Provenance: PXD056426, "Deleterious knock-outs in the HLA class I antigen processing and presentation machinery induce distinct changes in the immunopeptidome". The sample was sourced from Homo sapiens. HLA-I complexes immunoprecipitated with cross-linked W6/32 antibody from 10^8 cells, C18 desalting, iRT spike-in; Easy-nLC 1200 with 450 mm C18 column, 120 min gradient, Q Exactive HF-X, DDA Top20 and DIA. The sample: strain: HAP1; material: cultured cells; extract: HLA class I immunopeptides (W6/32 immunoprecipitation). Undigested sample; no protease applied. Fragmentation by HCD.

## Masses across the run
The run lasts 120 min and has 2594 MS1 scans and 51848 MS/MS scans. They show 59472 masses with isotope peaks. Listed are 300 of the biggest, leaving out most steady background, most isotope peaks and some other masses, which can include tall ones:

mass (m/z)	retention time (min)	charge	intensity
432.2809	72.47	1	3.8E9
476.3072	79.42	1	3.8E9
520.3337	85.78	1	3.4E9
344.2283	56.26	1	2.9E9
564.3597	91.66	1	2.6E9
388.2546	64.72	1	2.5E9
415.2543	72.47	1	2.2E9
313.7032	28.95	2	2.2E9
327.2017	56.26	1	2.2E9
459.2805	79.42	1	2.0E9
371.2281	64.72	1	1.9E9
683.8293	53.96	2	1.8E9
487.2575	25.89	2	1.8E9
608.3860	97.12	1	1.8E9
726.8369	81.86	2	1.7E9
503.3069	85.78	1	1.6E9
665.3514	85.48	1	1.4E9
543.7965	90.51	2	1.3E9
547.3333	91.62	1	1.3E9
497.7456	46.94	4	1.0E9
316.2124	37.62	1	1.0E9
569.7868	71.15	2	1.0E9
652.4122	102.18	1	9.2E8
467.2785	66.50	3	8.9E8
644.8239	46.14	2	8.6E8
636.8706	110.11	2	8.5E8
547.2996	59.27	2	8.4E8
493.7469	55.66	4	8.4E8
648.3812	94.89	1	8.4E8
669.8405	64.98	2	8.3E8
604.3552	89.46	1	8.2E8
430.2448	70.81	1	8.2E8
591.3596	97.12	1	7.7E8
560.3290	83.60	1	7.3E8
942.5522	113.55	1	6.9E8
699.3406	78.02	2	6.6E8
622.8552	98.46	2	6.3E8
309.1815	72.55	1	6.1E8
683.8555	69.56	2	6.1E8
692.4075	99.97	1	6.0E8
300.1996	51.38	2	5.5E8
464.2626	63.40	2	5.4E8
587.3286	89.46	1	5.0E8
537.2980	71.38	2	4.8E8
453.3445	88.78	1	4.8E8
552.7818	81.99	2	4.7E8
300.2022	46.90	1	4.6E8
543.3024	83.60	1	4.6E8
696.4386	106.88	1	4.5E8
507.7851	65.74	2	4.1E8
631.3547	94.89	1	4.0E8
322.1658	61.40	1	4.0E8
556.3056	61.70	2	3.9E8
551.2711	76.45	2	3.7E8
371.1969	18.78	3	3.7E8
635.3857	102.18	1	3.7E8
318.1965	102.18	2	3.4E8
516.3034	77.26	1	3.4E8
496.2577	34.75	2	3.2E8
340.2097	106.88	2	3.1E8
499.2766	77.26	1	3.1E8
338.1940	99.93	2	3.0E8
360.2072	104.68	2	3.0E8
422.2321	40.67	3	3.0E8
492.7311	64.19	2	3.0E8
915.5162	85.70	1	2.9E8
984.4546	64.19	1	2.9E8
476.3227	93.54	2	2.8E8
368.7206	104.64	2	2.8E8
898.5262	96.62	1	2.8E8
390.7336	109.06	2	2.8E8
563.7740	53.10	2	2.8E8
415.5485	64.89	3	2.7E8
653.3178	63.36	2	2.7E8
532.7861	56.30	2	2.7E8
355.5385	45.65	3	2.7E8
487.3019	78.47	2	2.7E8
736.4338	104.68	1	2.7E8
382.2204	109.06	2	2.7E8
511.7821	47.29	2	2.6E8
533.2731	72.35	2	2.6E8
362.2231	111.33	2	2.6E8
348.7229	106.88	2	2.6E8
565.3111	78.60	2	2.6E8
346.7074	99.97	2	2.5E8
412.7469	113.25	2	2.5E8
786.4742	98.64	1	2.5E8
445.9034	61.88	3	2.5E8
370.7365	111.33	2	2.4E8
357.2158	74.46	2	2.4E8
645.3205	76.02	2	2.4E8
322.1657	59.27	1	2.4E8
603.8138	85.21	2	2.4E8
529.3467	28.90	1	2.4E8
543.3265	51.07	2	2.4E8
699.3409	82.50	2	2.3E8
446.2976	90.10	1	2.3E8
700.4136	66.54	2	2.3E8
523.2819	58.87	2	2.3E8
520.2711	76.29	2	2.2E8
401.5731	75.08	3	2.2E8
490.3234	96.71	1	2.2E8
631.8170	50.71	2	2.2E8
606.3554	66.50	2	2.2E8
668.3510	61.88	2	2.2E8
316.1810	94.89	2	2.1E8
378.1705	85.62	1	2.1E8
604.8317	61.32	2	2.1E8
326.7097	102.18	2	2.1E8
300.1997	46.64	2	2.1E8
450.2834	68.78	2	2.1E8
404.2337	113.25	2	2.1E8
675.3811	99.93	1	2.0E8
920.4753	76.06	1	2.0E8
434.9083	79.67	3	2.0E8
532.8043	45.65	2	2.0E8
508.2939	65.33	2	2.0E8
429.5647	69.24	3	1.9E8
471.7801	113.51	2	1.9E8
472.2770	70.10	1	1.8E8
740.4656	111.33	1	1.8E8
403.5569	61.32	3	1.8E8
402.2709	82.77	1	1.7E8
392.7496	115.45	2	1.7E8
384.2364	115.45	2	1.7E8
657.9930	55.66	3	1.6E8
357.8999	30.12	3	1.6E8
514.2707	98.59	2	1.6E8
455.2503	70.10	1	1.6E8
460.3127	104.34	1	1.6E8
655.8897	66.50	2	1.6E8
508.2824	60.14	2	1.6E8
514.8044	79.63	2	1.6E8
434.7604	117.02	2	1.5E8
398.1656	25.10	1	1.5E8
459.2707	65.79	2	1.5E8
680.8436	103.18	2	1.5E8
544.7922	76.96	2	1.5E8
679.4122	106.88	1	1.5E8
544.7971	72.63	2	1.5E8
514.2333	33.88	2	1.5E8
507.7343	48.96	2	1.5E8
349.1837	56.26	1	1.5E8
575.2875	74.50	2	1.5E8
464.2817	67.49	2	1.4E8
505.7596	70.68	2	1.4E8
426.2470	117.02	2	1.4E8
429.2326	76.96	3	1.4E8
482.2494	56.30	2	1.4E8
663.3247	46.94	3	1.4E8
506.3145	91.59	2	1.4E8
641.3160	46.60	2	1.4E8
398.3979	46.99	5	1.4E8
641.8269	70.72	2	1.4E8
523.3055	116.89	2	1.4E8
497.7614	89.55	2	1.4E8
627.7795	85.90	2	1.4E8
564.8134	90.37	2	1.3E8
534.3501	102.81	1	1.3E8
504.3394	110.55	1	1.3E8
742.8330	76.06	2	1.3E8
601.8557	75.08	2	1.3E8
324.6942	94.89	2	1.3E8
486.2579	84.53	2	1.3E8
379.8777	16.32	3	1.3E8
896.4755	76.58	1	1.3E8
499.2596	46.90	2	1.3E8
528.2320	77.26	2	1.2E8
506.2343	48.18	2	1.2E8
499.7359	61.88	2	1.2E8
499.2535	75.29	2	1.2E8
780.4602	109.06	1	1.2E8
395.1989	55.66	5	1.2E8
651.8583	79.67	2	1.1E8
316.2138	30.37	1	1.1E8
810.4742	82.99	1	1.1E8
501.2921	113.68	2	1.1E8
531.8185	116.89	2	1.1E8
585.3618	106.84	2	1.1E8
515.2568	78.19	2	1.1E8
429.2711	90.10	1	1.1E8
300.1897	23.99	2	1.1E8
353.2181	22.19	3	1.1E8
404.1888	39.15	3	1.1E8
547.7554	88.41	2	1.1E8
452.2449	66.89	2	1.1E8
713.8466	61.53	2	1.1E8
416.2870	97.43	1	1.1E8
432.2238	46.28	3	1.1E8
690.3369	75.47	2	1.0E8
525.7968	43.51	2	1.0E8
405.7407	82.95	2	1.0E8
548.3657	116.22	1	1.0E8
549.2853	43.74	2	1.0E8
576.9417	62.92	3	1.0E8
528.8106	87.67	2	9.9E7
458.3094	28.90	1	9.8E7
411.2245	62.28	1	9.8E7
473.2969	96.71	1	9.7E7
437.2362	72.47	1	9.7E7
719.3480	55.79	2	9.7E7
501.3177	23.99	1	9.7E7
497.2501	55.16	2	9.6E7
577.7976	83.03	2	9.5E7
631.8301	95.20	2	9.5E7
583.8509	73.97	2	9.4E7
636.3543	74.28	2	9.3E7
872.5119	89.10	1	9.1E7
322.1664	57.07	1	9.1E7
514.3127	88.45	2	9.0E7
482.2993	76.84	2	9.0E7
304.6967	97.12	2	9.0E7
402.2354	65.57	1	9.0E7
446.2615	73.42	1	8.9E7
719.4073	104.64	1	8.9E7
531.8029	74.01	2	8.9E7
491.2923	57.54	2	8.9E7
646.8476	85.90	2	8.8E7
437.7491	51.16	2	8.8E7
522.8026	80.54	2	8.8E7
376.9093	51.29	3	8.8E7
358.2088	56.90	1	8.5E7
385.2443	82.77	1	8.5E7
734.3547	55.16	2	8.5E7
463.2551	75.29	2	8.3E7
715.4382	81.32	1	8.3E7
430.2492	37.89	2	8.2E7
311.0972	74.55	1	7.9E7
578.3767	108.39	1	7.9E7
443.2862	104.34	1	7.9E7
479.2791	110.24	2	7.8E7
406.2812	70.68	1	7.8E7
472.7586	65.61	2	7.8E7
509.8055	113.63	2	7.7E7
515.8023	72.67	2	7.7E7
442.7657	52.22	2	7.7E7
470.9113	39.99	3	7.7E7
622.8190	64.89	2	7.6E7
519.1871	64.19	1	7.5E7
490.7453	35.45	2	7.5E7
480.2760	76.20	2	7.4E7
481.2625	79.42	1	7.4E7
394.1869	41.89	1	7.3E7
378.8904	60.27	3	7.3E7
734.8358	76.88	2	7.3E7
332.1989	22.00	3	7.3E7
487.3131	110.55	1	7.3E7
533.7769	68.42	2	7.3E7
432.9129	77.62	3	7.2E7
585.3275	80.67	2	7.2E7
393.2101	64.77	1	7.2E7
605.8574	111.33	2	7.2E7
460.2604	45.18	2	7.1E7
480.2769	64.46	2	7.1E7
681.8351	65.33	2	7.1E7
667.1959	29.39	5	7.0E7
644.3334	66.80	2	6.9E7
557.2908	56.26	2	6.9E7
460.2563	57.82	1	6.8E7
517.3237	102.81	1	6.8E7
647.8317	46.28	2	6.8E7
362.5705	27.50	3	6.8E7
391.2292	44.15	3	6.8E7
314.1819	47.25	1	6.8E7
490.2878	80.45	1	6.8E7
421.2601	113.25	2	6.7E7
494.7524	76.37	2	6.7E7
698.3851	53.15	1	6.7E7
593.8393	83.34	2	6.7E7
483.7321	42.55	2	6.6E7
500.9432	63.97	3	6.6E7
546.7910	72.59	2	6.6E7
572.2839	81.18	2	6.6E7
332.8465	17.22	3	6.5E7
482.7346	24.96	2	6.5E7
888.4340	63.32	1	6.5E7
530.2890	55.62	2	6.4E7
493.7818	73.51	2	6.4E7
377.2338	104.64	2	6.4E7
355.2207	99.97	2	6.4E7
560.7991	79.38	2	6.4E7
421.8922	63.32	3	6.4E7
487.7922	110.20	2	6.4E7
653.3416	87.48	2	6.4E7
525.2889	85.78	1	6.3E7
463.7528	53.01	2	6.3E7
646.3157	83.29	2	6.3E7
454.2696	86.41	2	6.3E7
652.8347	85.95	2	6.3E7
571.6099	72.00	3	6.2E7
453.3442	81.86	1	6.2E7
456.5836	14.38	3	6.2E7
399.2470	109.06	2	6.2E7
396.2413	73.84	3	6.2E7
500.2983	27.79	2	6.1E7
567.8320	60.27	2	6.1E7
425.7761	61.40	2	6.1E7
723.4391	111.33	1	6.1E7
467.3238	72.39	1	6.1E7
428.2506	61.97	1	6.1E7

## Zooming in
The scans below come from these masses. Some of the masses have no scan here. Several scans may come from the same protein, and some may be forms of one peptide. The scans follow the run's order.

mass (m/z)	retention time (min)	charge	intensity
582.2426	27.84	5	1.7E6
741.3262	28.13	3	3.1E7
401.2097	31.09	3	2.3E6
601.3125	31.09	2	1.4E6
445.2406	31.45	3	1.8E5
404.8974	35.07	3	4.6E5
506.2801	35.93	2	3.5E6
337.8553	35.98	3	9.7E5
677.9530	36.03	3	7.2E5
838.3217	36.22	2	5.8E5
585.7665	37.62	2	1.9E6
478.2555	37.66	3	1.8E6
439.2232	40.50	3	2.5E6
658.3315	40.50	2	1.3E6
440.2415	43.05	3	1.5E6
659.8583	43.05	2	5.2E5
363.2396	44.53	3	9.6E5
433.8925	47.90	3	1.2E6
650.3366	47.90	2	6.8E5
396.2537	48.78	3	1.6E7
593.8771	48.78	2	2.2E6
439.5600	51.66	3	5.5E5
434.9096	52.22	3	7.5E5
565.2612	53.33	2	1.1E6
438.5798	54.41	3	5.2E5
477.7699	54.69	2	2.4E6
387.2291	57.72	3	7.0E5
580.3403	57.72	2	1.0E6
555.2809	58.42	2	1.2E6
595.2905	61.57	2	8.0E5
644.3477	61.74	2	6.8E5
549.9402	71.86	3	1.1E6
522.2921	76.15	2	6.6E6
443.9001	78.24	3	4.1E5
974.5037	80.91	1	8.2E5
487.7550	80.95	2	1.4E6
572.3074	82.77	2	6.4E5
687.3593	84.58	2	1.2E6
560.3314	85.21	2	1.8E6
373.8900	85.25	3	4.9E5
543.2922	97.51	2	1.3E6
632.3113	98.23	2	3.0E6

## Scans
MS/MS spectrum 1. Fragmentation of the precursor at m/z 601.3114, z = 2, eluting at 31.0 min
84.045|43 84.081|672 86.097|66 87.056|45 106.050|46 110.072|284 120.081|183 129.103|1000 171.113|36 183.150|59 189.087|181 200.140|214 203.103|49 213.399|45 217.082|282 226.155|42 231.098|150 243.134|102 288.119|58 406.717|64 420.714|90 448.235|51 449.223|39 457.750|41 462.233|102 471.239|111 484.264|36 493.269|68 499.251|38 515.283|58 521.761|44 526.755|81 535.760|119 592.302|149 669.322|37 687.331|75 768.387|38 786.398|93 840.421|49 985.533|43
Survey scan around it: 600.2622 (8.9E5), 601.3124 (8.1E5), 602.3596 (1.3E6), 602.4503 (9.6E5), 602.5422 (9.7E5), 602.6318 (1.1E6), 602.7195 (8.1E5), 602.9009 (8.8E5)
Labelled peaks:
499.251  y4
687.331  y6 +TS
786.398  y7 +V
457.750  y8^2+ +K
985.533  y9 +A
493.269  y9^2+
217.082  b2 +SE
288.119  b3 +A
515.283  b5 +KV
840.421  b8 +TSH
420.714  b8^2+
471.239  b9^2+ +T
535.760  b10^2+ +E
243.134  y2-H2O
669.322  y6-H2O
768.387  y7-H2O
484.264  y9-H2O^2+
462.233  b9-H2O^2+
526.755  b10-H2O^2+
189.087  a2
592.302  precursor-H2O^2+
200.140  int AK
203.103  int TE-CO
231.098  int TE
84.045  Imm-E-H2O
84.081  Imm-K-NH3
86.097  Imm-L/I
110.072  Imm-H
Peptide call: SEAKVTSHTEL (99%)

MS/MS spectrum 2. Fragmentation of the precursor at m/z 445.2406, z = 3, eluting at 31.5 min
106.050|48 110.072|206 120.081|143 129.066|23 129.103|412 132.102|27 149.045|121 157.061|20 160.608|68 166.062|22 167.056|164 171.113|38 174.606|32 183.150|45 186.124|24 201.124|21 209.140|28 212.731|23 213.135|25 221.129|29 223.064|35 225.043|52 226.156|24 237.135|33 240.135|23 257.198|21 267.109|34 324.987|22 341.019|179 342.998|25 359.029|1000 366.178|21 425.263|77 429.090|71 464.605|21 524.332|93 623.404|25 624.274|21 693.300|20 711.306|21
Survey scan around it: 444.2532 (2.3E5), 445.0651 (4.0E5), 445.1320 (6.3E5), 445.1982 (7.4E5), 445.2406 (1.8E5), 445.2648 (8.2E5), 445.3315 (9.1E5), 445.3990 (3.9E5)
Labelled peaks:
132.102  y1 +L
425.263  y3 +HR
213.135  y3^2+
524.332  y4 +V
623.404  y5 +V
267.109  b2 +HE
366.178  b3 +V
624.274  b6 +SNG
711.306  b7 +S
693.300  b7-H2O
110.072  Imm-H
Peptide call: HEVSNGSVVHRL (99%)

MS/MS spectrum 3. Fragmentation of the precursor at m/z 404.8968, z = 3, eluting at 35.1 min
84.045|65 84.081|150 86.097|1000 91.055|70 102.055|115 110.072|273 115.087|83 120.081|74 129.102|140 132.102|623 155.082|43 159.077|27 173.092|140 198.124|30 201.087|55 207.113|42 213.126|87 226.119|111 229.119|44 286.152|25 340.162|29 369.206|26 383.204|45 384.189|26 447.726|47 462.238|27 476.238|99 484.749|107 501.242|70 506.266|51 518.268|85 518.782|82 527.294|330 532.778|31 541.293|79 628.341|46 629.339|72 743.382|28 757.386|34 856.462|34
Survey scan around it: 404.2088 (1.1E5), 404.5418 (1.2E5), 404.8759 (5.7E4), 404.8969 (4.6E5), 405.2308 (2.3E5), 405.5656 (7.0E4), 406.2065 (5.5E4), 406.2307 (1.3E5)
Labelled peaks:
132.102  y1 +L
286.152  b2 +RE
501.242  b4 +SQ
629.339  b5 +K
484.749  b9^2+
541.293  b10^2+ +I
447.726  b8-NH3^2+
476.238  b9-NH3^2+
532.778  b10-NH3^2+
198.124  int PQ-CO
226.119  int PQ
340.162  int PQGG
84.045  Imm-E-H2O
84.081  Imm-K-NH3
86.097  Imm-L/I
102.055  Imm-E
Peptide call: RESQKPQGGIL (99%)

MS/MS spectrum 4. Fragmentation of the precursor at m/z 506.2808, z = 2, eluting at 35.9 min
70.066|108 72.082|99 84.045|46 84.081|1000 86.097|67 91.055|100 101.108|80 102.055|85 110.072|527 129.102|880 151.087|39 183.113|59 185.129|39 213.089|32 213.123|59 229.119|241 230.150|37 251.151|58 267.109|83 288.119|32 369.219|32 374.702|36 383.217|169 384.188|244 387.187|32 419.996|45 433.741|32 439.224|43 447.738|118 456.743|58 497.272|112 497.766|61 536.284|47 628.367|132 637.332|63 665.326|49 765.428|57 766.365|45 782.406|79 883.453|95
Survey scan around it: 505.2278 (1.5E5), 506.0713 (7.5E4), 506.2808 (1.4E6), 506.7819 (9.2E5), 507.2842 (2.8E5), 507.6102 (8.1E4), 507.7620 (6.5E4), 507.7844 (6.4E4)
Labelled peaks:
384.188  y3 +HEV
497.272  y4 +L
782.406  y7 +GEV
883.453  y8 +T
230.150  b2 +KT
628.367  b6
765.428  b7 +H
383.217  b7^2+
447.738  b8^2+ +E
229.119  y2-H2O
213.123  b2-NH3
374.702  b7-NH3^2+
439.224  b8-NH3^2+
101.108  a1
497.766  precursor-NH3^2+
251.151  int LH
267.109  int HE
288.119  int TGE
387.187  int TGEV
72.082  Imm-V
84.045  Imm-E-H2O
84.081  Imm-K-NH3
86.097  Imm-L/I
102.055  Imm-E
110.072  Imm-H
Peptide call: KTGEVLHEV (99%)

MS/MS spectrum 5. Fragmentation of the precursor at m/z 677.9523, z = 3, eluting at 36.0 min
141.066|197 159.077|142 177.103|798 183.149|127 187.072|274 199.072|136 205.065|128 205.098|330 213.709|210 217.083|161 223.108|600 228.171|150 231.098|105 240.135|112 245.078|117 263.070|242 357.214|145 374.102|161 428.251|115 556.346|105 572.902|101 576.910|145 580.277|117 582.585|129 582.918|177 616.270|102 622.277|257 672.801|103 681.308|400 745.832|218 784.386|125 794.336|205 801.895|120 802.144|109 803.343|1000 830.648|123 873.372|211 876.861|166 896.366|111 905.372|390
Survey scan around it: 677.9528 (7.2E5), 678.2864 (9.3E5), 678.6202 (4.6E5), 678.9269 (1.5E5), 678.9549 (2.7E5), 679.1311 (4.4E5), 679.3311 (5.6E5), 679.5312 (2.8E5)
Labelled peaks:
223.108  y2 +FG
228.171  b2 +KV
357.214  b3 +E
428.251  b4 +A
556.346  b5 +K
580.277  b10^2+
681.308  b12^2+ +SD
745.832  b13^2+ +E
803.343  b14^2+ +D
876.861  b15^2+ +M(+15.99)
905.372  b16^2+ +G
205.098  y2-H2O
672.801  b12-NH3^2+
794.336  b14-H2O^2+
896.366  b16-H2O^2+
199.072  int ES-H2O
205.065  int M(+15.99)G
217.083  int ES
245.078  int DE
263.070  int DM(+15.99)
Peptide call: KVEAKEESEESDEDM(+15.99)GFG (99%)

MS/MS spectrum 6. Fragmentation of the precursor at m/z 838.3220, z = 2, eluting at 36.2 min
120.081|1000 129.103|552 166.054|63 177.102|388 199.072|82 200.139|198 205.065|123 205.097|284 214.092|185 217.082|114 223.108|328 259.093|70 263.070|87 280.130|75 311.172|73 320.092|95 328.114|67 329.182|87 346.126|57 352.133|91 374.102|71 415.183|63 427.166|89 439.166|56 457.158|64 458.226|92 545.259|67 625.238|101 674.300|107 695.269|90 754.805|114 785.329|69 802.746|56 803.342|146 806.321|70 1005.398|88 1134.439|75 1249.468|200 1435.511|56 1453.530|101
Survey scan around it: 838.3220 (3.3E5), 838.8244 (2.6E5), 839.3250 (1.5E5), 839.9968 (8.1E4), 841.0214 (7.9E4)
Against scan 5, the neutral mass is about 356.21 Da lighter. Shared peaks include scan 5's y2. Shifted by that mass, divided by the ion's charge: scan 5's b5 to 200.139 (b2 here), b14^2+ to 625.238 (b11^2+ here).
Labelled peaks:
223.108  y2 +FG
280.130  y3 +G
427.166  y4 +M(+15.99)
200.139  b2 +AK
329.182  b3 +E
458.226  b4 +E
545.259  b5 +S
674.300  b6 +E
803.342  b7 +E
1005.398  b9 +SD
1134.439  b10 +E
1249.468  b11 +D
625.238  b11^2+
1453.530  b13 +M(+15.99)G
205.097  y2-H2O
311.172  b3-H2O
785.329  b7-H2O
1435.511  b13-H2O
806.321  precursor-CH4SO^2+
199.072  int ES-H2O
205.065  int M(+15.99)G
217.082  int ES
259.093  int EE
263.070  int DM(+15.99)
320.092  int DM(+15.99)G
328.114  int EES-H2O
346.126  int EES
352.133  int M(+15.99)GF
120.081  Imm-F
Peptide call: AKEESEESDEDM(+15.99)GFG (99%)

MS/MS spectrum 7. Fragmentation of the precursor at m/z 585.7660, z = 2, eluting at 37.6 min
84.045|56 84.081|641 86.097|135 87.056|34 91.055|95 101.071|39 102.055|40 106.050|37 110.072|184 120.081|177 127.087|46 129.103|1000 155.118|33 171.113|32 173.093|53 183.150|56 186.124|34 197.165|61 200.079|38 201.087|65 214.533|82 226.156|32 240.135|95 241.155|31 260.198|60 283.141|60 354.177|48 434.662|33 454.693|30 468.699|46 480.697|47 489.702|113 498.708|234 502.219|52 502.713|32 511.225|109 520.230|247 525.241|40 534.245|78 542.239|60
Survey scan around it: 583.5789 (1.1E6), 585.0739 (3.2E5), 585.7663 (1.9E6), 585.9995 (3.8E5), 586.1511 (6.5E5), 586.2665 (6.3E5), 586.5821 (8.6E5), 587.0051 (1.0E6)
Labelled peaks: none made
Peptide call: no reliable match

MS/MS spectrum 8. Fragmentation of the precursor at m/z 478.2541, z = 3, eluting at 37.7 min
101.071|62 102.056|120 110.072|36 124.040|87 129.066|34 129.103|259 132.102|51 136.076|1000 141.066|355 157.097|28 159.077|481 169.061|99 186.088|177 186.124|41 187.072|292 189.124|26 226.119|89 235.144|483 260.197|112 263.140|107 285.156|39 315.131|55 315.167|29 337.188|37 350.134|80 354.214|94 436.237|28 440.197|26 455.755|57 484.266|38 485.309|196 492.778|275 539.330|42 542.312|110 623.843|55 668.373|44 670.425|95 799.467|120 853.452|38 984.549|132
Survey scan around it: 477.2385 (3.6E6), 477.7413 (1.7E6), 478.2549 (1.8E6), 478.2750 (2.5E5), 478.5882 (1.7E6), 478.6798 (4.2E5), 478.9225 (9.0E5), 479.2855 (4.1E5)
Labelled peaks:
132.102  y1 +L
260.197  y2 +K
485.309  y4 +PQ
670.425  y6 +GK
799.467  y7 +E
984.549  y9 +GQ
492.778  y9^2+
542.312  y10^2+ +V
623.843  y11^2+ +Y
187.072  b2 +GE
350.134  b3 +Y
455.755  y8-NH3^2+
484.266  y9-NH3^2+
169.061  b2-H2O
159.077  a2
129.103  int VG-CO
157.097  int VG
186.088  int GQ
186.124  int GK
226.119  int PQ
235.144  int YV-CO
263.140  int YV
285.156  int VGQ
315.131  int GQE
315.167  int EGK
354.214  int KPQ
101.071  Imm-Q
102.056  Imm-E
136.076  Imm-Y
Peptide call: GEYVGQEGKPQKL (99%)

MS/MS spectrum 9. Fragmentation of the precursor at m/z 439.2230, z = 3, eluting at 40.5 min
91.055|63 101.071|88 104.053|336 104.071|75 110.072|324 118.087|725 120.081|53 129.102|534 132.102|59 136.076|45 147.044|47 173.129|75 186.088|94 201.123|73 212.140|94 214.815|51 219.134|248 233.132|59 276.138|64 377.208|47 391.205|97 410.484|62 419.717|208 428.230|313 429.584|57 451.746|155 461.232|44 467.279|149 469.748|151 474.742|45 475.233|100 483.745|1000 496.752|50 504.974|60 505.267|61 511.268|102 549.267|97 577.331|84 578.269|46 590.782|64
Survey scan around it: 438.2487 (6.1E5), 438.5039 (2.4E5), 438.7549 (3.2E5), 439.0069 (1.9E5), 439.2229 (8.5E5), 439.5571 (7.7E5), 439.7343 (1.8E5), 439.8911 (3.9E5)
Labelled peaks:
118.087  y1 +V
219.134  y2 +T
276.138  b2 +KM(+15.99)
391.205  b7^2+
419.717  b8^2+ +G
483.745  b9^2+ +Q
549.267  b10^2+ +M
201.123  y2-H2O
212.140  b2-CH4SO
428.230  b4-H2O
474.742  b9-H2O^2+
475.233  b9-NH3^2+
590.782  b11-H2O^2+
186.088  int GQ
101.071  Imm-Q
104.053  Imm-M
110.072  Imm-H
Peptide call: KM(+15.99)IGPTHGQMTV (99%)

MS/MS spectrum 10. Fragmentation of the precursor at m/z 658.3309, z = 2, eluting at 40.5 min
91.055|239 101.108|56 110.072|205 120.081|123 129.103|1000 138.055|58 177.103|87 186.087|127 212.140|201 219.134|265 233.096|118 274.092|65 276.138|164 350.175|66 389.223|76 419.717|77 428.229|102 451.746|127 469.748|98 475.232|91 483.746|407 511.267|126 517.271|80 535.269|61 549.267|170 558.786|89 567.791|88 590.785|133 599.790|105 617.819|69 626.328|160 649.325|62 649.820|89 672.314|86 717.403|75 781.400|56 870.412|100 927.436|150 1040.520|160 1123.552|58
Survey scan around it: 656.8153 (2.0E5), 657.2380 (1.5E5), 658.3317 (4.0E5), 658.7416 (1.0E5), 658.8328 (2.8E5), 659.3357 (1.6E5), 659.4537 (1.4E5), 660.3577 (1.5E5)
The same neutral mass as scan 9, in a different charge state and at about the same time. The peaks in common include that scan's b2, b8^2+, b9^2+, b10^2+ and y2.
Labelled peaks:
219.134  y2 +TV
350.175  y3 +M
672.314  y6 +HGQ
870.412  y8 +PT
927.436  y9 +G
1040.520  y10 +I
276.138  b2 +KM(+15.99)
389.223  b3 +I
781.400  b7
419.717  b8^2+ +G
483.746  b9^2+ +Q
549.267  b10^2+ +M
599.790  b11^2+ +T
1123.552  y11-CH4SO
212.140  b2-CH4SO
428.229  b4-H2O
626.328  b6-H2O
717.403  b7-CH4SO
475.232  b9-NH3^2+
590.785  b11-H2O^2+
101.108  a1
649.325  precursor-H2O^2+
649.820  precursor-NH3^2+
186.087  int GQ
233.096  int MT
110.072  Imm-H
Peptide call: KM(+15.99)IGPTHGQMTV (99%)

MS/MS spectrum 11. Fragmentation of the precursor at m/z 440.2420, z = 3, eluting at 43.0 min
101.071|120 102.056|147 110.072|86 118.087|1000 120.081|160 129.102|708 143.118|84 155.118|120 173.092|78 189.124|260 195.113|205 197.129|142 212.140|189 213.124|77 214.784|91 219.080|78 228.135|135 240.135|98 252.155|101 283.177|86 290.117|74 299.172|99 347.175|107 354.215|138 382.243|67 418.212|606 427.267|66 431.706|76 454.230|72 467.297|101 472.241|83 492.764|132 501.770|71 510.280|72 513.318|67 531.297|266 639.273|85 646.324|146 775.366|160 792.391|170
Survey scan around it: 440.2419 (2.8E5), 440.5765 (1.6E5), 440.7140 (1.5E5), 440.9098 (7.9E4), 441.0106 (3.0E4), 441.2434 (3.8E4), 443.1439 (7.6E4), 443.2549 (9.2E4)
Labelled peaks:
118.087  y1 +V
189.124  y2 +A
347.175  b3 +KM(+15.99)A
418.212  b4 +A
531.297  b5 +I
646.324  b6 +D
775.366  b7 +E
501.770  b9^2+ +KV
299.172  y3-H2O
212.140  b2-CH4SO
283.177  b3-CH4SO
354.215  b4-CH4SO
467.297  b5-CH4SO
492.764  b9-H2O^2+
219.080  int M(+15.99)A
228.135  int VQ
290.117  int M(+15.99)AA
427.267  int KVQA
472.241  int DEKV
101.071  Imm-Q
102.056  Imm-E
Peptide call: KM(+15.99)AAIDEKVQAV (99%)

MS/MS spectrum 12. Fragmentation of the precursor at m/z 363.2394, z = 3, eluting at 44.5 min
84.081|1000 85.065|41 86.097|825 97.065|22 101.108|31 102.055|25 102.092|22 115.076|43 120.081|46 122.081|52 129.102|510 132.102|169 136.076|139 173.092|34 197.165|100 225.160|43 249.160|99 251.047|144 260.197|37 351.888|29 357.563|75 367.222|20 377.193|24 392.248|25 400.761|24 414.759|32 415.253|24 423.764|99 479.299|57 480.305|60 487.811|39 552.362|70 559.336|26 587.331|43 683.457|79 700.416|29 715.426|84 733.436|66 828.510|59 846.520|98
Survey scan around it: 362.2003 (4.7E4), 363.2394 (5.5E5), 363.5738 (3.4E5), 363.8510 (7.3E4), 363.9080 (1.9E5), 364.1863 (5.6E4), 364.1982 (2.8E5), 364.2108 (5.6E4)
Labelled peaks:
132.102  y1 +I
260.197  y2 +K
683.457  y6
846.520  y7 +Y
423.764  y7^2+
480.305  y8^2+ +L
715.426  b6
828.510  b7 +I
414.759  b7^2+
415.253  y7-NH3^2+
225.160  b2-NH3
101.108  a1
357.563  precursor-NH3^3+
377.193  int YGR
84.081  Imm-K-NH3
86.097  Imm-L/I
136.076  Imm-Y
Peptide call: KLYGRPIKI (99%)

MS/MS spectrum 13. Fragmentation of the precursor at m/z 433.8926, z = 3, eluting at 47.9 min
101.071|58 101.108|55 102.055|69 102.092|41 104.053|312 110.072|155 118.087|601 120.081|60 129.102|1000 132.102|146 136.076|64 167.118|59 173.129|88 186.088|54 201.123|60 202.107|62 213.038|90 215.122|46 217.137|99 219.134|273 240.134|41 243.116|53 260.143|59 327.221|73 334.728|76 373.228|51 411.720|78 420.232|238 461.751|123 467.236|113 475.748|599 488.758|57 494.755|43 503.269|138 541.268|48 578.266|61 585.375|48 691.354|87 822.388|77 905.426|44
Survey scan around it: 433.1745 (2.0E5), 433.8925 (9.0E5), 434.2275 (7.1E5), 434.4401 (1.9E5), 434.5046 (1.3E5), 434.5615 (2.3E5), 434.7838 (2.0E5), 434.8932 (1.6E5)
Relative to scan 9, this peptide measures about 15.99 Da lighter. Recurring here: scan 9's y1 and y2. Shifted by that mass, divided by the ion's charge: scan 9's b2 to 260.143, b8^2+ to 411.720, b9^2+ to 475.748, b10^2+ to 541.268.
Labelled peaks:
118.087  y1 +V
219.134  y2 +T
260.143  b2 +KM
373.228  b3 +I
411.720  b8^2+
475.748  b9^2+ +Q
541.268  b10^2+ +M
201.123  y2-H2O
243.116  b2-NH3
467.236  b9-NH3^2+
101.108  a1
186.088  int GQ
101.071  Imm-Q
104.053  Imm-M
110.072  Imm-H
Peptide call: KMIGPTHGQMTV (99%)

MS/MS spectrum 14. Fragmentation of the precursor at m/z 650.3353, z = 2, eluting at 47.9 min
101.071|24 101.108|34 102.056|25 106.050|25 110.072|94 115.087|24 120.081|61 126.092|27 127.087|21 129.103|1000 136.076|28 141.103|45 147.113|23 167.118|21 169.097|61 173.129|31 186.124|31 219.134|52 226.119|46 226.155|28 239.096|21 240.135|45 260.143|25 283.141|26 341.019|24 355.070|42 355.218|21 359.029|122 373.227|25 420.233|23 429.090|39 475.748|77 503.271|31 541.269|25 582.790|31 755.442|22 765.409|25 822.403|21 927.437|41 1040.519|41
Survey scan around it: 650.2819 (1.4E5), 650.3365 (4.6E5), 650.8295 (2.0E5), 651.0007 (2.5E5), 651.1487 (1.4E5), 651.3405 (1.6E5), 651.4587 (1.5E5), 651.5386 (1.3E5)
Same neutral mass as scan 13, in a different charge state and at about the same time. Shared peaks include that scan's b2, b3, b9^2+, b10^2+ and y2.
Labelled peaks:
219.134  y2 +TV
927.437  y9
1040.519  y10 +I
260.143  b2 +KM
373.227  b3 +I
765.409  b7
475.748  b9^2+ +GQ
541.269  b10^2+ +M
355.218  b3-H2O
582.790  b11-H2O^2+
101.108  a1
101.071  Imm-Q
110.072  Imm-H
Peptide call: KMIGPTHGQMTV (90%)

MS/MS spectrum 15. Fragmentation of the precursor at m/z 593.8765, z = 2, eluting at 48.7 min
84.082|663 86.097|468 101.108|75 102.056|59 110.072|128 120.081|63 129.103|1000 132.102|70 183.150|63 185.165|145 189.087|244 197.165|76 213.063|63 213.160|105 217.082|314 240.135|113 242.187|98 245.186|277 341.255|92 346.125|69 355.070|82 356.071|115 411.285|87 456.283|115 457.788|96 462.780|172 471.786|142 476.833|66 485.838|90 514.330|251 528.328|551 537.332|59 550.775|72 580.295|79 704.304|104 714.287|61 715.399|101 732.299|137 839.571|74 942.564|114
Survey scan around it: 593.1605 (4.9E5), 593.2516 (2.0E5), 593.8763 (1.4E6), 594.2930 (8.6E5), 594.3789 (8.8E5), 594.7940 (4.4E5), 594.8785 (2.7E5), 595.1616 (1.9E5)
Labelled peaks:
132.102  y1 +L
245.186  y2 +I
485.838  y8^2+
217.082  b2 +SE
346.125  b3 +E
715.399  b6 +KKI
942.564  b8 +KV
471.786  b8^2+
528.328  b9^2+ +I
476.833  y8-H2O^2+
462.780  b8-H2O^2+
189.087  a2
341.255  int IKV
84.082  Imm-K-NH3
86.097  Imm-L/I
101.108  Imm-K
102.056  Imm-E
Peptide call: SEEKKIKVIL (99%)

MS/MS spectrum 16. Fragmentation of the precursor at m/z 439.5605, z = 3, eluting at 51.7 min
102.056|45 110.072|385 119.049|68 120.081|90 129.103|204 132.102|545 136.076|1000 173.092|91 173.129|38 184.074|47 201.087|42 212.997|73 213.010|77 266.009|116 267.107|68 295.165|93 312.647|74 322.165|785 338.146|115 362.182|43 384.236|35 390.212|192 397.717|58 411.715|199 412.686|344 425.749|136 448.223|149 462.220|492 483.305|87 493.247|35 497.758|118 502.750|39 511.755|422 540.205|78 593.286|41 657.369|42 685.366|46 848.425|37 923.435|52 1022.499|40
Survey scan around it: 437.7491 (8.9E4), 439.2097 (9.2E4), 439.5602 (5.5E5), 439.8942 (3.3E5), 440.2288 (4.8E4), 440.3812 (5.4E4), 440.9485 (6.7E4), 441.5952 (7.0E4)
Labelled peaks:
132.102  y1 +L
295.165  y2 +Y
201.087  b2 +AE
338.146  b3 +H
540.205  b5 +SD
412.686  b7^2+ +QR
923.435  b8 +V
462.220  b8^2+
1022.499  b9 +V
511.755  b9^2+
593.286  b10^2+ +Y
502.750  b9-H2O^2+
173.092  a2
267.107  int EH
384.236  int QRV
483.305  int QRVV
102.056  Imm-E
110.072  Imm-H
136.076  Imm-Y
Peptide call: AEHSDQRVVYL (99%)

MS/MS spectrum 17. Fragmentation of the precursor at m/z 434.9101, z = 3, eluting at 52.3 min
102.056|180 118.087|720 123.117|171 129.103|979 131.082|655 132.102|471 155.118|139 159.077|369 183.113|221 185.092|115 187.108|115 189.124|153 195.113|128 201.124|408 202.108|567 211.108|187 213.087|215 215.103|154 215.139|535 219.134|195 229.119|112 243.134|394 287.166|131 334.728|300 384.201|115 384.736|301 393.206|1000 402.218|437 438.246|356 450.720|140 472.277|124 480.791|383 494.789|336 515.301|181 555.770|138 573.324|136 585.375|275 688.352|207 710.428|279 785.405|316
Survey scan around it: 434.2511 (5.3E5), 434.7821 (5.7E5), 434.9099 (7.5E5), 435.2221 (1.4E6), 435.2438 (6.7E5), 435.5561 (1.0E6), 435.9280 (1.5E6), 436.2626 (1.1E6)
Against scan 11, this peptide measures about 16.00 Da lighter. The peaks in common include that scan's y1 and y2. Moved by the same mass: scan 11's b4 to 402.218, b5 to 515.301.
Labelled peaks:
118.087  y1 +V
189.124  y2 +A
402.218  b4
515.301  b5 +I
384.201  b4-H2O
102.056  Imm-E
Peptide call: KMAAIDEKVQAV (90%)

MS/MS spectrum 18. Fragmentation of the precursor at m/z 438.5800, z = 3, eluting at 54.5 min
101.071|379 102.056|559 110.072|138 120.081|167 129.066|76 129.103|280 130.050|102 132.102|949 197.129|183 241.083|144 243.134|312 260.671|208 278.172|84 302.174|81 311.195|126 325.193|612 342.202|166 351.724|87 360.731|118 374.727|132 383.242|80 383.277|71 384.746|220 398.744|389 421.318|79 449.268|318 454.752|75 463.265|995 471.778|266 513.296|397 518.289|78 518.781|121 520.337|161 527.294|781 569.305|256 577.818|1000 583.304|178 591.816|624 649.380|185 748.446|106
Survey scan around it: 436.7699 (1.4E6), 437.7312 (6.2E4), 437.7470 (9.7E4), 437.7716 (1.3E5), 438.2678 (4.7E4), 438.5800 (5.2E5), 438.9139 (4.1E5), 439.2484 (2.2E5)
Labelled peaks:
132.102  y1 +L
278.172  b4^2+
342.202  b5^2+ +Q
398.744  b6^2+ +L
463.265  b7^2+ +E
527.294  b8^2+ +Q
591.816  b9^2+ +E
243.134  y2-H2O
454.752  b7-NH3^2+
518.289  b8-H2O^2+
518.781  b8-NH3^2+
583.304  b9-NH3^2+
101.071  Imm-Q
102.056  Imm-E
Peptide call: REIRQLEQEL (98%)

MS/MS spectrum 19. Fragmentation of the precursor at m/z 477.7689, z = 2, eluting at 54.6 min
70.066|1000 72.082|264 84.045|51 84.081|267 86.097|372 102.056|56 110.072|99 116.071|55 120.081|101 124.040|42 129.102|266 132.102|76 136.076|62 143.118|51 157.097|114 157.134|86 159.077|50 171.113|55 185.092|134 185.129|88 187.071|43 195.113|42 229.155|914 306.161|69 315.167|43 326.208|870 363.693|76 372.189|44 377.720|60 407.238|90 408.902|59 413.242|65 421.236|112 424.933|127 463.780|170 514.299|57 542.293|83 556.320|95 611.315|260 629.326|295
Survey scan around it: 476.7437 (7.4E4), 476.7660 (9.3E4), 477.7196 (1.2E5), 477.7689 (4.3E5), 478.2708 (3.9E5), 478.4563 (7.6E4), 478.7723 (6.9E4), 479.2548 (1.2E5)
Labelled peaks:
132.102  y1 +L
229.155  y2 +P
326.208  y3 +P
413.242  y4 +S
315.167  b3 +KEG
542.293  b6 +AGV
629.326  b7 +S
363.693  b8^2+ +P
611.315  b7-H2O
306.161  b7-H2O^2+
514.299  a6
129.102  int GV-CO
157.097  int GV
159.077  int EG-CO
185.092  int SP
187.071  int EG
195.113  int PP
70.066  Imm-P
72.082  Imm-V
84.045  Imm-E-H2O
84.081  Imm-K-NH3
86.097  Imm-L/I
102.056  Imm-E
Peptide call: KEGAGVSPPL (99%)

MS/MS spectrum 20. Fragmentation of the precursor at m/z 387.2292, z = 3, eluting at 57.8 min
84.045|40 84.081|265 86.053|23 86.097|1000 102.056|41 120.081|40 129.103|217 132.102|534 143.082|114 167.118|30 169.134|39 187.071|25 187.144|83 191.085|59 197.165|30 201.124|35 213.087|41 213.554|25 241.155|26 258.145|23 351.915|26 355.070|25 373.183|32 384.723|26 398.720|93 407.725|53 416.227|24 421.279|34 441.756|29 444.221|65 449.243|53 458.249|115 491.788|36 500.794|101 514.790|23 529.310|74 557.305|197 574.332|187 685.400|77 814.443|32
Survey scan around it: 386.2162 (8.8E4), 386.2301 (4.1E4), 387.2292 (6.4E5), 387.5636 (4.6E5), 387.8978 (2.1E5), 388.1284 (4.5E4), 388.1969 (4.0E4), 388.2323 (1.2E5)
Labelled peaks:
132.102  y1 +L
373.183  b3 +RES
444.221  b4 +A
557.305  b5 +L
685.400  b6 +K
814.443  b7 +E
407.725  b7^2+
458.249  b8^2+ +T
514.790  b9^2+ +L
398.720  b7-H2O^2+
449.243  b8-H2O^2+
416.227  a4
529.310  a5
258.145  int KE
84.045  Imm-E-H2O
84.081  Imm-K-NH3
86.097  Imm-L/I
102.056  Imm-E
Peptide call: RESALKETLL (99%)

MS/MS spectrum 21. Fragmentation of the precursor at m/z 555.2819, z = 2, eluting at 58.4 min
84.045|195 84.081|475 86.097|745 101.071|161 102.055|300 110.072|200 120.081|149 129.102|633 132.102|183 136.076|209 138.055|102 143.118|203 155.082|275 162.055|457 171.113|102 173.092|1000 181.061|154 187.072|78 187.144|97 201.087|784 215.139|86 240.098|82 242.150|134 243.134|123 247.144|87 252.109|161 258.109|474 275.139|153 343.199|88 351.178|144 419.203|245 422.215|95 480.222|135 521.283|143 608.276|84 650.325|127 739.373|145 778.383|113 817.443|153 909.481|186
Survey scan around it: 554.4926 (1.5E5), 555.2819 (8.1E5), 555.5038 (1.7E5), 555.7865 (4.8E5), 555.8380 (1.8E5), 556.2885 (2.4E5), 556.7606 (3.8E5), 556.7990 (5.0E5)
Labelled peaks:
132.102  y1 +L
739.373  y7
909.481  y9 +GL
201.087  b2 +AE
258.109  b3 +G
242.150  y2-H2O
243.134  y2-NH3
240.098  b3-H2O
173.092  a2
143.118  int GL-CO
171.113  int GL
187.072  int EG
252.109  int GGH
351.178  int GGHV
84.045  Imm-E-H2O
86.097  Imm-L/I
101.071  Imm-Q
102.055  Imm-E
110.072  Imm-H
Peptide call: AEGLGGHVEQL (90%)

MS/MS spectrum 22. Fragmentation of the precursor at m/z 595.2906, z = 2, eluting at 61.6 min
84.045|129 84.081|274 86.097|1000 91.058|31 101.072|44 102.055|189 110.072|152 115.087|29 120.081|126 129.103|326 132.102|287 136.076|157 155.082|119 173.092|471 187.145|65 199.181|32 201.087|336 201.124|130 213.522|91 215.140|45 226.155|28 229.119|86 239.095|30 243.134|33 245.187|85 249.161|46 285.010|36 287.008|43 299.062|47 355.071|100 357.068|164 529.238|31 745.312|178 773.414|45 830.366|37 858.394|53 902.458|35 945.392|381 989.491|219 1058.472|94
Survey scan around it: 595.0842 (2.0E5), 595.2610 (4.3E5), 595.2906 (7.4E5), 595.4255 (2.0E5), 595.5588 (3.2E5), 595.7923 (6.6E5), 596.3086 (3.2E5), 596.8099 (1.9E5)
Labelled peaks:
132.102  y1 +L
245.187  y2 +L
773.414  y7
902.458  y8 +E
989.491  y9 +S
201.087  b2 +AE
830.366  b8
945.392  b9 +D
1058.472  b10 +L
173.092  a2
201.124  int DL-CO
229.119  int DL
84.045  Imm-E-H2O
86.097  Imm-L/I
102.055  Imm-E
Peptide call: AESEDRAADLL (99%)

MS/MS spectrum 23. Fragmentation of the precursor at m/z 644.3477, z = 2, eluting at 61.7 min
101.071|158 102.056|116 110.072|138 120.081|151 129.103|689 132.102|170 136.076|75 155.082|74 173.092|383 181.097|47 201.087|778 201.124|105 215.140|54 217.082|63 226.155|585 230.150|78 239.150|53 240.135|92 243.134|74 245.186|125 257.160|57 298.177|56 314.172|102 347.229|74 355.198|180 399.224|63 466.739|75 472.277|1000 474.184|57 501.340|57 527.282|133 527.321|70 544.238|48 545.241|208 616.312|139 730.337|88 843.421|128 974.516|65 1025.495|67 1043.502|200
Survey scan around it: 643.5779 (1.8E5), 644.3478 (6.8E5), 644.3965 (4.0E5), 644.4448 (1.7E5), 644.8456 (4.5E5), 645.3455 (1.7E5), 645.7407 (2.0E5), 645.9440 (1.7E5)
Labelled peaks:
132.102  y1 +L
245.186  y2 +I
501.340  y4 +KQ
974.516  y8
201.087  b2 +AE
314.172  b3 +L
1043.502  b9
1025.495  b9-H2O
173.092  a2
474.184  int SEEQ
101.071  Imm-Q
102.056  Imm-E
Peptide call: AELSEEQKQIL (99%)

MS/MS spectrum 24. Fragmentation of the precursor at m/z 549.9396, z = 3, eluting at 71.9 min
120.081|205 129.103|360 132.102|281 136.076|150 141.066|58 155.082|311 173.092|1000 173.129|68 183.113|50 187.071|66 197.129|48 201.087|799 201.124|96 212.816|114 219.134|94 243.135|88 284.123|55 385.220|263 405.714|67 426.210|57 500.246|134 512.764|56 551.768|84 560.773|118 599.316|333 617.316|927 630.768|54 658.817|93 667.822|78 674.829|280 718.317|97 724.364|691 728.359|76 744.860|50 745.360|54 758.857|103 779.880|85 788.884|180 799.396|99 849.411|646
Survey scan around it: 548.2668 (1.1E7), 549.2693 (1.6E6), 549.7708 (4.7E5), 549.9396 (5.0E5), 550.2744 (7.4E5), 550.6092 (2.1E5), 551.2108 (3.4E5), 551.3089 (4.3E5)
Labelled peaks:
132.102  y1 +L
849.411  y7
560.773  y9^2+ +RD
617.316  y10^2+ +L
674.829  y11^2+ +D
724.364  y12^2+ +V
788.884  y13^2+ +E
201.087  b2 +AE
799.396  b7
758.857  b13^2+
243.135  y2-H2O
551.768  y9-H2O^2+
779.880  y13-H2O^2+
173.092  a2
155.082  int PG
385.220  int DLR
426.210  int RDPG
500.246  int DLRD
718.317  int PGRDYE
136.076  Imm-Y
Peptide call: AEVDLRDPGRDYEL (99%)

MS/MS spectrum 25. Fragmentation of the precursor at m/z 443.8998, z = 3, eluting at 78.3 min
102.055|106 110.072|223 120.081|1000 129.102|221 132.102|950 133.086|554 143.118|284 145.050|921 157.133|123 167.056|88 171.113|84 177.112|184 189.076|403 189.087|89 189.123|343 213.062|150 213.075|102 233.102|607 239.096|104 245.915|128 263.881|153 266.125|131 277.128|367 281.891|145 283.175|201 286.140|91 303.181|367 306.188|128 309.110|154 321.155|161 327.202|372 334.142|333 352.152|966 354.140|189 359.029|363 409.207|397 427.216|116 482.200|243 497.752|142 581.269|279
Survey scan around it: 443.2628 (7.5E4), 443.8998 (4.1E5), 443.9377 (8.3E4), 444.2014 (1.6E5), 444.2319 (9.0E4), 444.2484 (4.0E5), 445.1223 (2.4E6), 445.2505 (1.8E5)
Labelled peaks:
132.102  y1 +L
189.123  y2 +G
354.140  b3 +SEH
482.200  b4 +Q
581.269  b5 +V
497.752  b9^2+
171.113  y2-H2O
189.087  a2
286.140  int IGD
102.055  Imm-E
110.072  Imm-H
120.081  Imm-F
Peptide call: SEHQVKIGDFGL (99%)

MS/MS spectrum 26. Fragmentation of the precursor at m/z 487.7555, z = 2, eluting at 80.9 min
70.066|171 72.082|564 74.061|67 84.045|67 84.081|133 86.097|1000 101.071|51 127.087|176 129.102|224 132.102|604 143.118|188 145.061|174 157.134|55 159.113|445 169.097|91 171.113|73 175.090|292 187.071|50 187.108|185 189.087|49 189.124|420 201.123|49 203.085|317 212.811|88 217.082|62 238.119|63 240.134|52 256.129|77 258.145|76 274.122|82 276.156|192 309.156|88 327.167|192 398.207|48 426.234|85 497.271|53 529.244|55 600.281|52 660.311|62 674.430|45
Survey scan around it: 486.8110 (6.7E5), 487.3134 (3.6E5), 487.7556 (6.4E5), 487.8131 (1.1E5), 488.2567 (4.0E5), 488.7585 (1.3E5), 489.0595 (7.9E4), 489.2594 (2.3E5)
Labelled peaks:
132.102  y1 +L
189.124  y2 +G
276.156  y3 +S
203.085  b2 +AM
274.122  b3 +A
529.244  b6 +PAS
600.281  b7 +A
171.113  y2-H2O
258.145  y3-H2O
175.090  a2
145.061  int SG
159.113  int VS-CO
169.097  int AP
187.108  int VS
238.119  int PAS-H2O
240.134  int APA
256.129  int PAS
327.167  int APAS
426.234  int PASAV
70.066  Imm-P
72.082  Imm-V
86.097  Imm-L/I
Peptide call: AMAPASAVSGL (99%)

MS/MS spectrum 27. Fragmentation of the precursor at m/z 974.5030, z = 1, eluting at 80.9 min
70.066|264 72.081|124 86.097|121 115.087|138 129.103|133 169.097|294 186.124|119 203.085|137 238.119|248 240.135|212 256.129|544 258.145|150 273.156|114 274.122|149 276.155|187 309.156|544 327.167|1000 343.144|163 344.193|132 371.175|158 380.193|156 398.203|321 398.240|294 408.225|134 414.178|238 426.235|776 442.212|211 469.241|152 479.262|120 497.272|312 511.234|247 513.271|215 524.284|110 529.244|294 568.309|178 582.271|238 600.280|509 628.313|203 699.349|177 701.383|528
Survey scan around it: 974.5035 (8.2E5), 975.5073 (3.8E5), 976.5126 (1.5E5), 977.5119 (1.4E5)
The same neutral mass as scan 26, at another charge and at about the same time. Recurring here: that scan's b2, b3, b6, b7 and y3.
Labelled peaks:
276.155  y3 +SGL
701.383  y8
203.085  b2 +AM
274.122  b3 +A
371.175  b4 +P
442.212  b5 +A
529.244  b6 +S
600.280  b7 +A
699.349  b8 +V
258.145  y3-H2O
511.234  b6-H2O
582.271  b7-H2O
238.119  int PAS-H2O
240.135  int APA
256.129  int PAS
327.167  int APAS
426.235  int PASAV
513.271  int PASAVS
70.066  Imm-P
72.081  Imm-V
86.097  Imm-L/I
Peptide call: AMAPASAVSGL (99%)

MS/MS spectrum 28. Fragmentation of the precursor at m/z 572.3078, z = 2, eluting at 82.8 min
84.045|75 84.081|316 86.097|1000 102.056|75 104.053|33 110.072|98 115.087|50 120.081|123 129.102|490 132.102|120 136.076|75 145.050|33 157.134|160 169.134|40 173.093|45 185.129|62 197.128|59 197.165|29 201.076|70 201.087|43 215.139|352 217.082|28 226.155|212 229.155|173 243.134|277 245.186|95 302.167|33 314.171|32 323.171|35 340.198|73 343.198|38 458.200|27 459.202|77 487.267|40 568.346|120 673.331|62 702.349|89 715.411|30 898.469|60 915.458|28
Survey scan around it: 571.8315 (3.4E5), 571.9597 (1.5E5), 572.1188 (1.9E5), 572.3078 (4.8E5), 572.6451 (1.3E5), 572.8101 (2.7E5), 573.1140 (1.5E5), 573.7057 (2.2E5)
Labelled peaks:
132.102  y1 +L
229.155  y2 +P
343.198  y3 +N
568.346  y5 +PK
715.411  y6 +F
243.134  b2 +LE
314.171  b3 +A
915.458  b8
215.139  a2
173.093  int EA-CO
201.087  int EA
226.155  int PK
340.198  int PKN
487.267  int FPKN
84.045  Imm-E-H2O
84.081  Imm-K-NH3
86.097  Imm-L/I
102.056  Imm-E
120.081  Imm-F
Peptide call: LEADFPKNPL (99%)

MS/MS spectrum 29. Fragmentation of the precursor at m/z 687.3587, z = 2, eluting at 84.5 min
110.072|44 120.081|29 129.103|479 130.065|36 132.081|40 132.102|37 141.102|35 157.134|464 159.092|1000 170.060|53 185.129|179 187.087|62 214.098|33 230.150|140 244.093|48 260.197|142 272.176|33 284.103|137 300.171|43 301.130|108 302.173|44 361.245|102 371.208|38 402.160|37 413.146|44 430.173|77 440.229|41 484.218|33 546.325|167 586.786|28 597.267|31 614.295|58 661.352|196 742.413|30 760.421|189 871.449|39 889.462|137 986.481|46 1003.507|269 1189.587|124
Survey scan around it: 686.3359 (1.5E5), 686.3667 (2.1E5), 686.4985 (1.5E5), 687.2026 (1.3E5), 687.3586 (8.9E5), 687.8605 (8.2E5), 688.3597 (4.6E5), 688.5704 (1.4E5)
Labelled peaks:
132.102  y1 +L
260.197  y2 +K
361.245  y3 +T
546.325  y5 +GQ
661.352  y6 +D
760.421  y7 +V
889.462  y8 +E
1003.507  y9 +N
1189.587  y10 +W
185.129  b2 +AL
371.208  b3 +W
614.295  b5 +NE
742.413  y7-H2O
871.449  y8-H2O
986.481  y9-NH3
586.786  y10-NH3^2+
597.267  b5-NH3
157.134  a2
230.150  int TK
244.093  int NE
272.176  int LW-CO
300.171  int LW
301.130  int WN
402.160  int DGQT
430.173  int WNE
159.092  Imm-W
Peptide call: ALWNEVDGQTKL (99%)

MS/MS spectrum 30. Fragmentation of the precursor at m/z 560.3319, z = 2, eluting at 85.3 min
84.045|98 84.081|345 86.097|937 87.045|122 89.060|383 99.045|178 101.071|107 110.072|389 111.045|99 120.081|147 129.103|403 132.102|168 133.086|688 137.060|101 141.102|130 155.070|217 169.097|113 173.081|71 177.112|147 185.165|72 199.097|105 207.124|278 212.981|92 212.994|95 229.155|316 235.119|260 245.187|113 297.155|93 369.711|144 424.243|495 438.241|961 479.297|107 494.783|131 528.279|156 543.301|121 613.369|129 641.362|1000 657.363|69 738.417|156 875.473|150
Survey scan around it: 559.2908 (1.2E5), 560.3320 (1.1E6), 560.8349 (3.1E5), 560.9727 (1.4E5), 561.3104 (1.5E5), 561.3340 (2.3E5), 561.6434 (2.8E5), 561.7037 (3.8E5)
Labelled peaks:
132.102  y1 +L
245.187  y2 +L
479.297  y4 +PH
528.279  b4
641.362  b5 +L
738.417  b6 +P
369.711  b6^2+
875.473  b7 +H
438.241  b7^2+
494.783  b8^2+ +L
613.369  a5
207.124  int PH-CO
235.119  int PH
84.045  Imm-E-H2O
86.097  Imm-L/I
110.072  Imm-H
Peptide call: REELLPHLL (98%)

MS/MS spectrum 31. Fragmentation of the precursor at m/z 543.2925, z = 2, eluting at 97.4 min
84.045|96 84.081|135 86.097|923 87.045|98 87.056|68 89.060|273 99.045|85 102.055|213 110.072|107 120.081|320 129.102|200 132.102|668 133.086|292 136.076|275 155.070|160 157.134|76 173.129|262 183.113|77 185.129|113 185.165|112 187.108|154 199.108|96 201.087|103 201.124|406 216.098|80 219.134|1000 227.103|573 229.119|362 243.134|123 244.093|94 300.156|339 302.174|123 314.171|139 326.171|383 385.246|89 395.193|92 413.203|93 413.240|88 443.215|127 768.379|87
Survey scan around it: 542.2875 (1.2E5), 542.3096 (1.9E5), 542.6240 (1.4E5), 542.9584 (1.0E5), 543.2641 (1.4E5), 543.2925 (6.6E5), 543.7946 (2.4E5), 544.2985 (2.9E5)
Labelled peaks:
132.102  y1 +L
219.134  y2 +S
229.119  b2 +VE
300.156  b3 +A
413.240  b4 +L
768.379  b7 +EPE
201.124  a2
385.246  a4
157.134  int AL-CO
185.129  int AL
187.108  int VS
199.108  int EP-CO
201.087  int EA
227.103  int EP
243.134  int LE
314.171  int EAL
326.171  int PEV
413.203  int PEVS
443.215  int EALE
84.045  Imm-E-H2O
86.097  Imm-L/I
102.055  Imm-E
Peptide call: VEALEPEVSL (95%)

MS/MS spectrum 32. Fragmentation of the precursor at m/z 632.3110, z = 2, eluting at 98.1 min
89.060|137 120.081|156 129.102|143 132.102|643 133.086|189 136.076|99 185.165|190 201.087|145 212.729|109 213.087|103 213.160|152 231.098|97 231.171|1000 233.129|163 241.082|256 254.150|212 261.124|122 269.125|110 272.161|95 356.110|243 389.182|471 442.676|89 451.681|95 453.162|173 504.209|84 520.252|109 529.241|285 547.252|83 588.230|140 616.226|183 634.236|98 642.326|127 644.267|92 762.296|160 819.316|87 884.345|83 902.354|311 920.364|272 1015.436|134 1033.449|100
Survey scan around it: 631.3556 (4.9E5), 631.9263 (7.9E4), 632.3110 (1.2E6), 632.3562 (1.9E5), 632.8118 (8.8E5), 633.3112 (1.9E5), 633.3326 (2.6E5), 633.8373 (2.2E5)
Labelled peaks:
132.102  y1 +L
231.171  y2 +V
634.236  b5
762.296  b6 +Q
819.316  b7 +G
920.364  b8 +T
1033.449  b9 +I
213.160  y2-H2O
241.082  b2-H2O
356.110  b3-H2O
453.162  b4-H2O
616.226  b5-H2O
902.354  b8-H2O
1015.436  b9-H2O
231.098  a2
213.087  int DP
233.129  int PY-CO
254.150  int GTI-H2O
261.124  int PY
272.161  int GTI
389.182  int PYQ
504.209  int DPYQ
547.252  int PYQGT
136.076  Imm-Y
Peptide call: EEDPYQGTIVL (99%)

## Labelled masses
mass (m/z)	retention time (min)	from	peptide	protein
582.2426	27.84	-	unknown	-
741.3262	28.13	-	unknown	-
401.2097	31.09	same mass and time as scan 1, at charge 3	SEAKVTSHTEL	APC
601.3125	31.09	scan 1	SEAKVTSHTEL	APC
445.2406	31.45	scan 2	HEVSNGSVVHRL	ZMYM3
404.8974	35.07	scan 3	RESQKPQGGIL	TTF2
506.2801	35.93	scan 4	KTGEVLHEV	ZMYM3
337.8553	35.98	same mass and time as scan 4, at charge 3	KTGEVLHEV	ZMYM3
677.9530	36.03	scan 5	KVEAKEESEESDEDM(+15.99)GFG	RPLP0P6 (or a close relative)
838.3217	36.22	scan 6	AKEESEESDEDM(+15.99)GFG	RPLP0P6 (or a close relative)
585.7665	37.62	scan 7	unknown	-
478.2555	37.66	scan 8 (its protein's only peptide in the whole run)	GEYVGQEGKPQKL	GON7 (rests on one peptide)
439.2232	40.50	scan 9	KM(+15.99)IGPTHGQMTV	JAK1
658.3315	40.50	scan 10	KM(+15.99)IGPTHGQMTV	JAK1
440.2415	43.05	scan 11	KM(+15.99)AAIDEKVQAV	TTC28
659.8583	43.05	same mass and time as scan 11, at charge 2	KM(+15.99)AAIDEKVQAV	TTC28
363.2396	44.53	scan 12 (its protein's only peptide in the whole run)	KLYGRPIKI	RBM7 (rests on one peptide)
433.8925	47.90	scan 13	KMIGPTHGQMTV	JAK1
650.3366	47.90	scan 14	KMIGPTHGQMTV	JAK1
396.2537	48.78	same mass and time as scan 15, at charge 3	SEEKKIKVIL	JAK1
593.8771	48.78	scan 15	SEEKKIKVIL	JAK1
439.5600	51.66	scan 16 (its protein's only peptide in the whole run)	AEHSDQRVVYL	PCSK6 (rests on one peptide)
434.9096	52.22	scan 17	KMAAIDEKVQAV	TTC28
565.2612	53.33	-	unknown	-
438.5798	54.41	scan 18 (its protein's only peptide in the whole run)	REIRQLEQEL	MCRS1 (rests on one peptide)
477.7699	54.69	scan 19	KEGAGVSPPL	WDR54
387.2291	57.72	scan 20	RESALKETLL	BAZ1A
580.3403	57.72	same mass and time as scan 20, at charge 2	RESALKETLL	BAZ1A
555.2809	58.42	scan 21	AEGLGGHVEQL	TNPO2
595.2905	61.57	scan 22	AESEDRAADLL	BOD1L1
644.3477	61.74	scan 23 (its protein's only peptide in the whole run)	AELSEEQKQIL	SH2D4A (rests on one peptide)
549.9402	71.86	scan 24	AEVDLRDPGRDYEL	THOC5
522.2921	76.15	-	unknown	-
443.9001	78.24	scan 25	SEHQVKIGDFGL	JAK1
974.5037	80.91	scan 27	AMAPASAVSGL	MTR
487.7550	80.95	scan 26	AMAPASAVSGL	MTR
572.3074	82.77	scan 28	LEADFPKNPL	ZMYM3
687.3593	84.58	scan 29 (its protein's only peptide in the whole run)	ALWNEVDGQTKL	WDR44 (rests on one peptide)
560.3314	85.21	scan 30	REELLPHLL	TNPO2
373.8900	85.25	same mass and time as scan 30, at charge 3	REELLPHLL	TNPO2
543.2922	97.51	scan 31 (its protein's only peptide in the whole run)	VEALEPEVSL	IER2 (rests on one peptide)
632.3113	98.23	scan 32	EEDPYQGTIVL	MTR

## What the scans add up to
- Scans 2, 4 and 28: 3 peptides of Zinc finger MYM-type protein 3 (ZMYM3, Q14202). These scans cover residues 414-431 and 996-1005 of its 1370 residues.
- Scans 5 and 6: 2 peptides of Putative ribosomal protein uL10-like (RPLP0P6, Q8NHW5). These scans cover residues 297-314 of its 317 residues. Each could also come from a close relative.
- Scans 9, 10, 13, 14, 15 and 25: 3 peptides of Tyrosine-protein kinase JAK1 (JAK1, P23458). These scans cover residues 612-621, 1013-1024 and 1090-1101 of its 1154 residues.
- Scans 21 and 30: 2 peptides of Transportin-2 (TNPO2, O14787). These scans cover residues 388-396 and 649-659 of its 897 residues.
- Scans 26, 27 and 32: 2 peptides of Methionine synthase (MTR, Q99707). These scans cover residues 767-777 and 1208-1218 of its 1265 residues.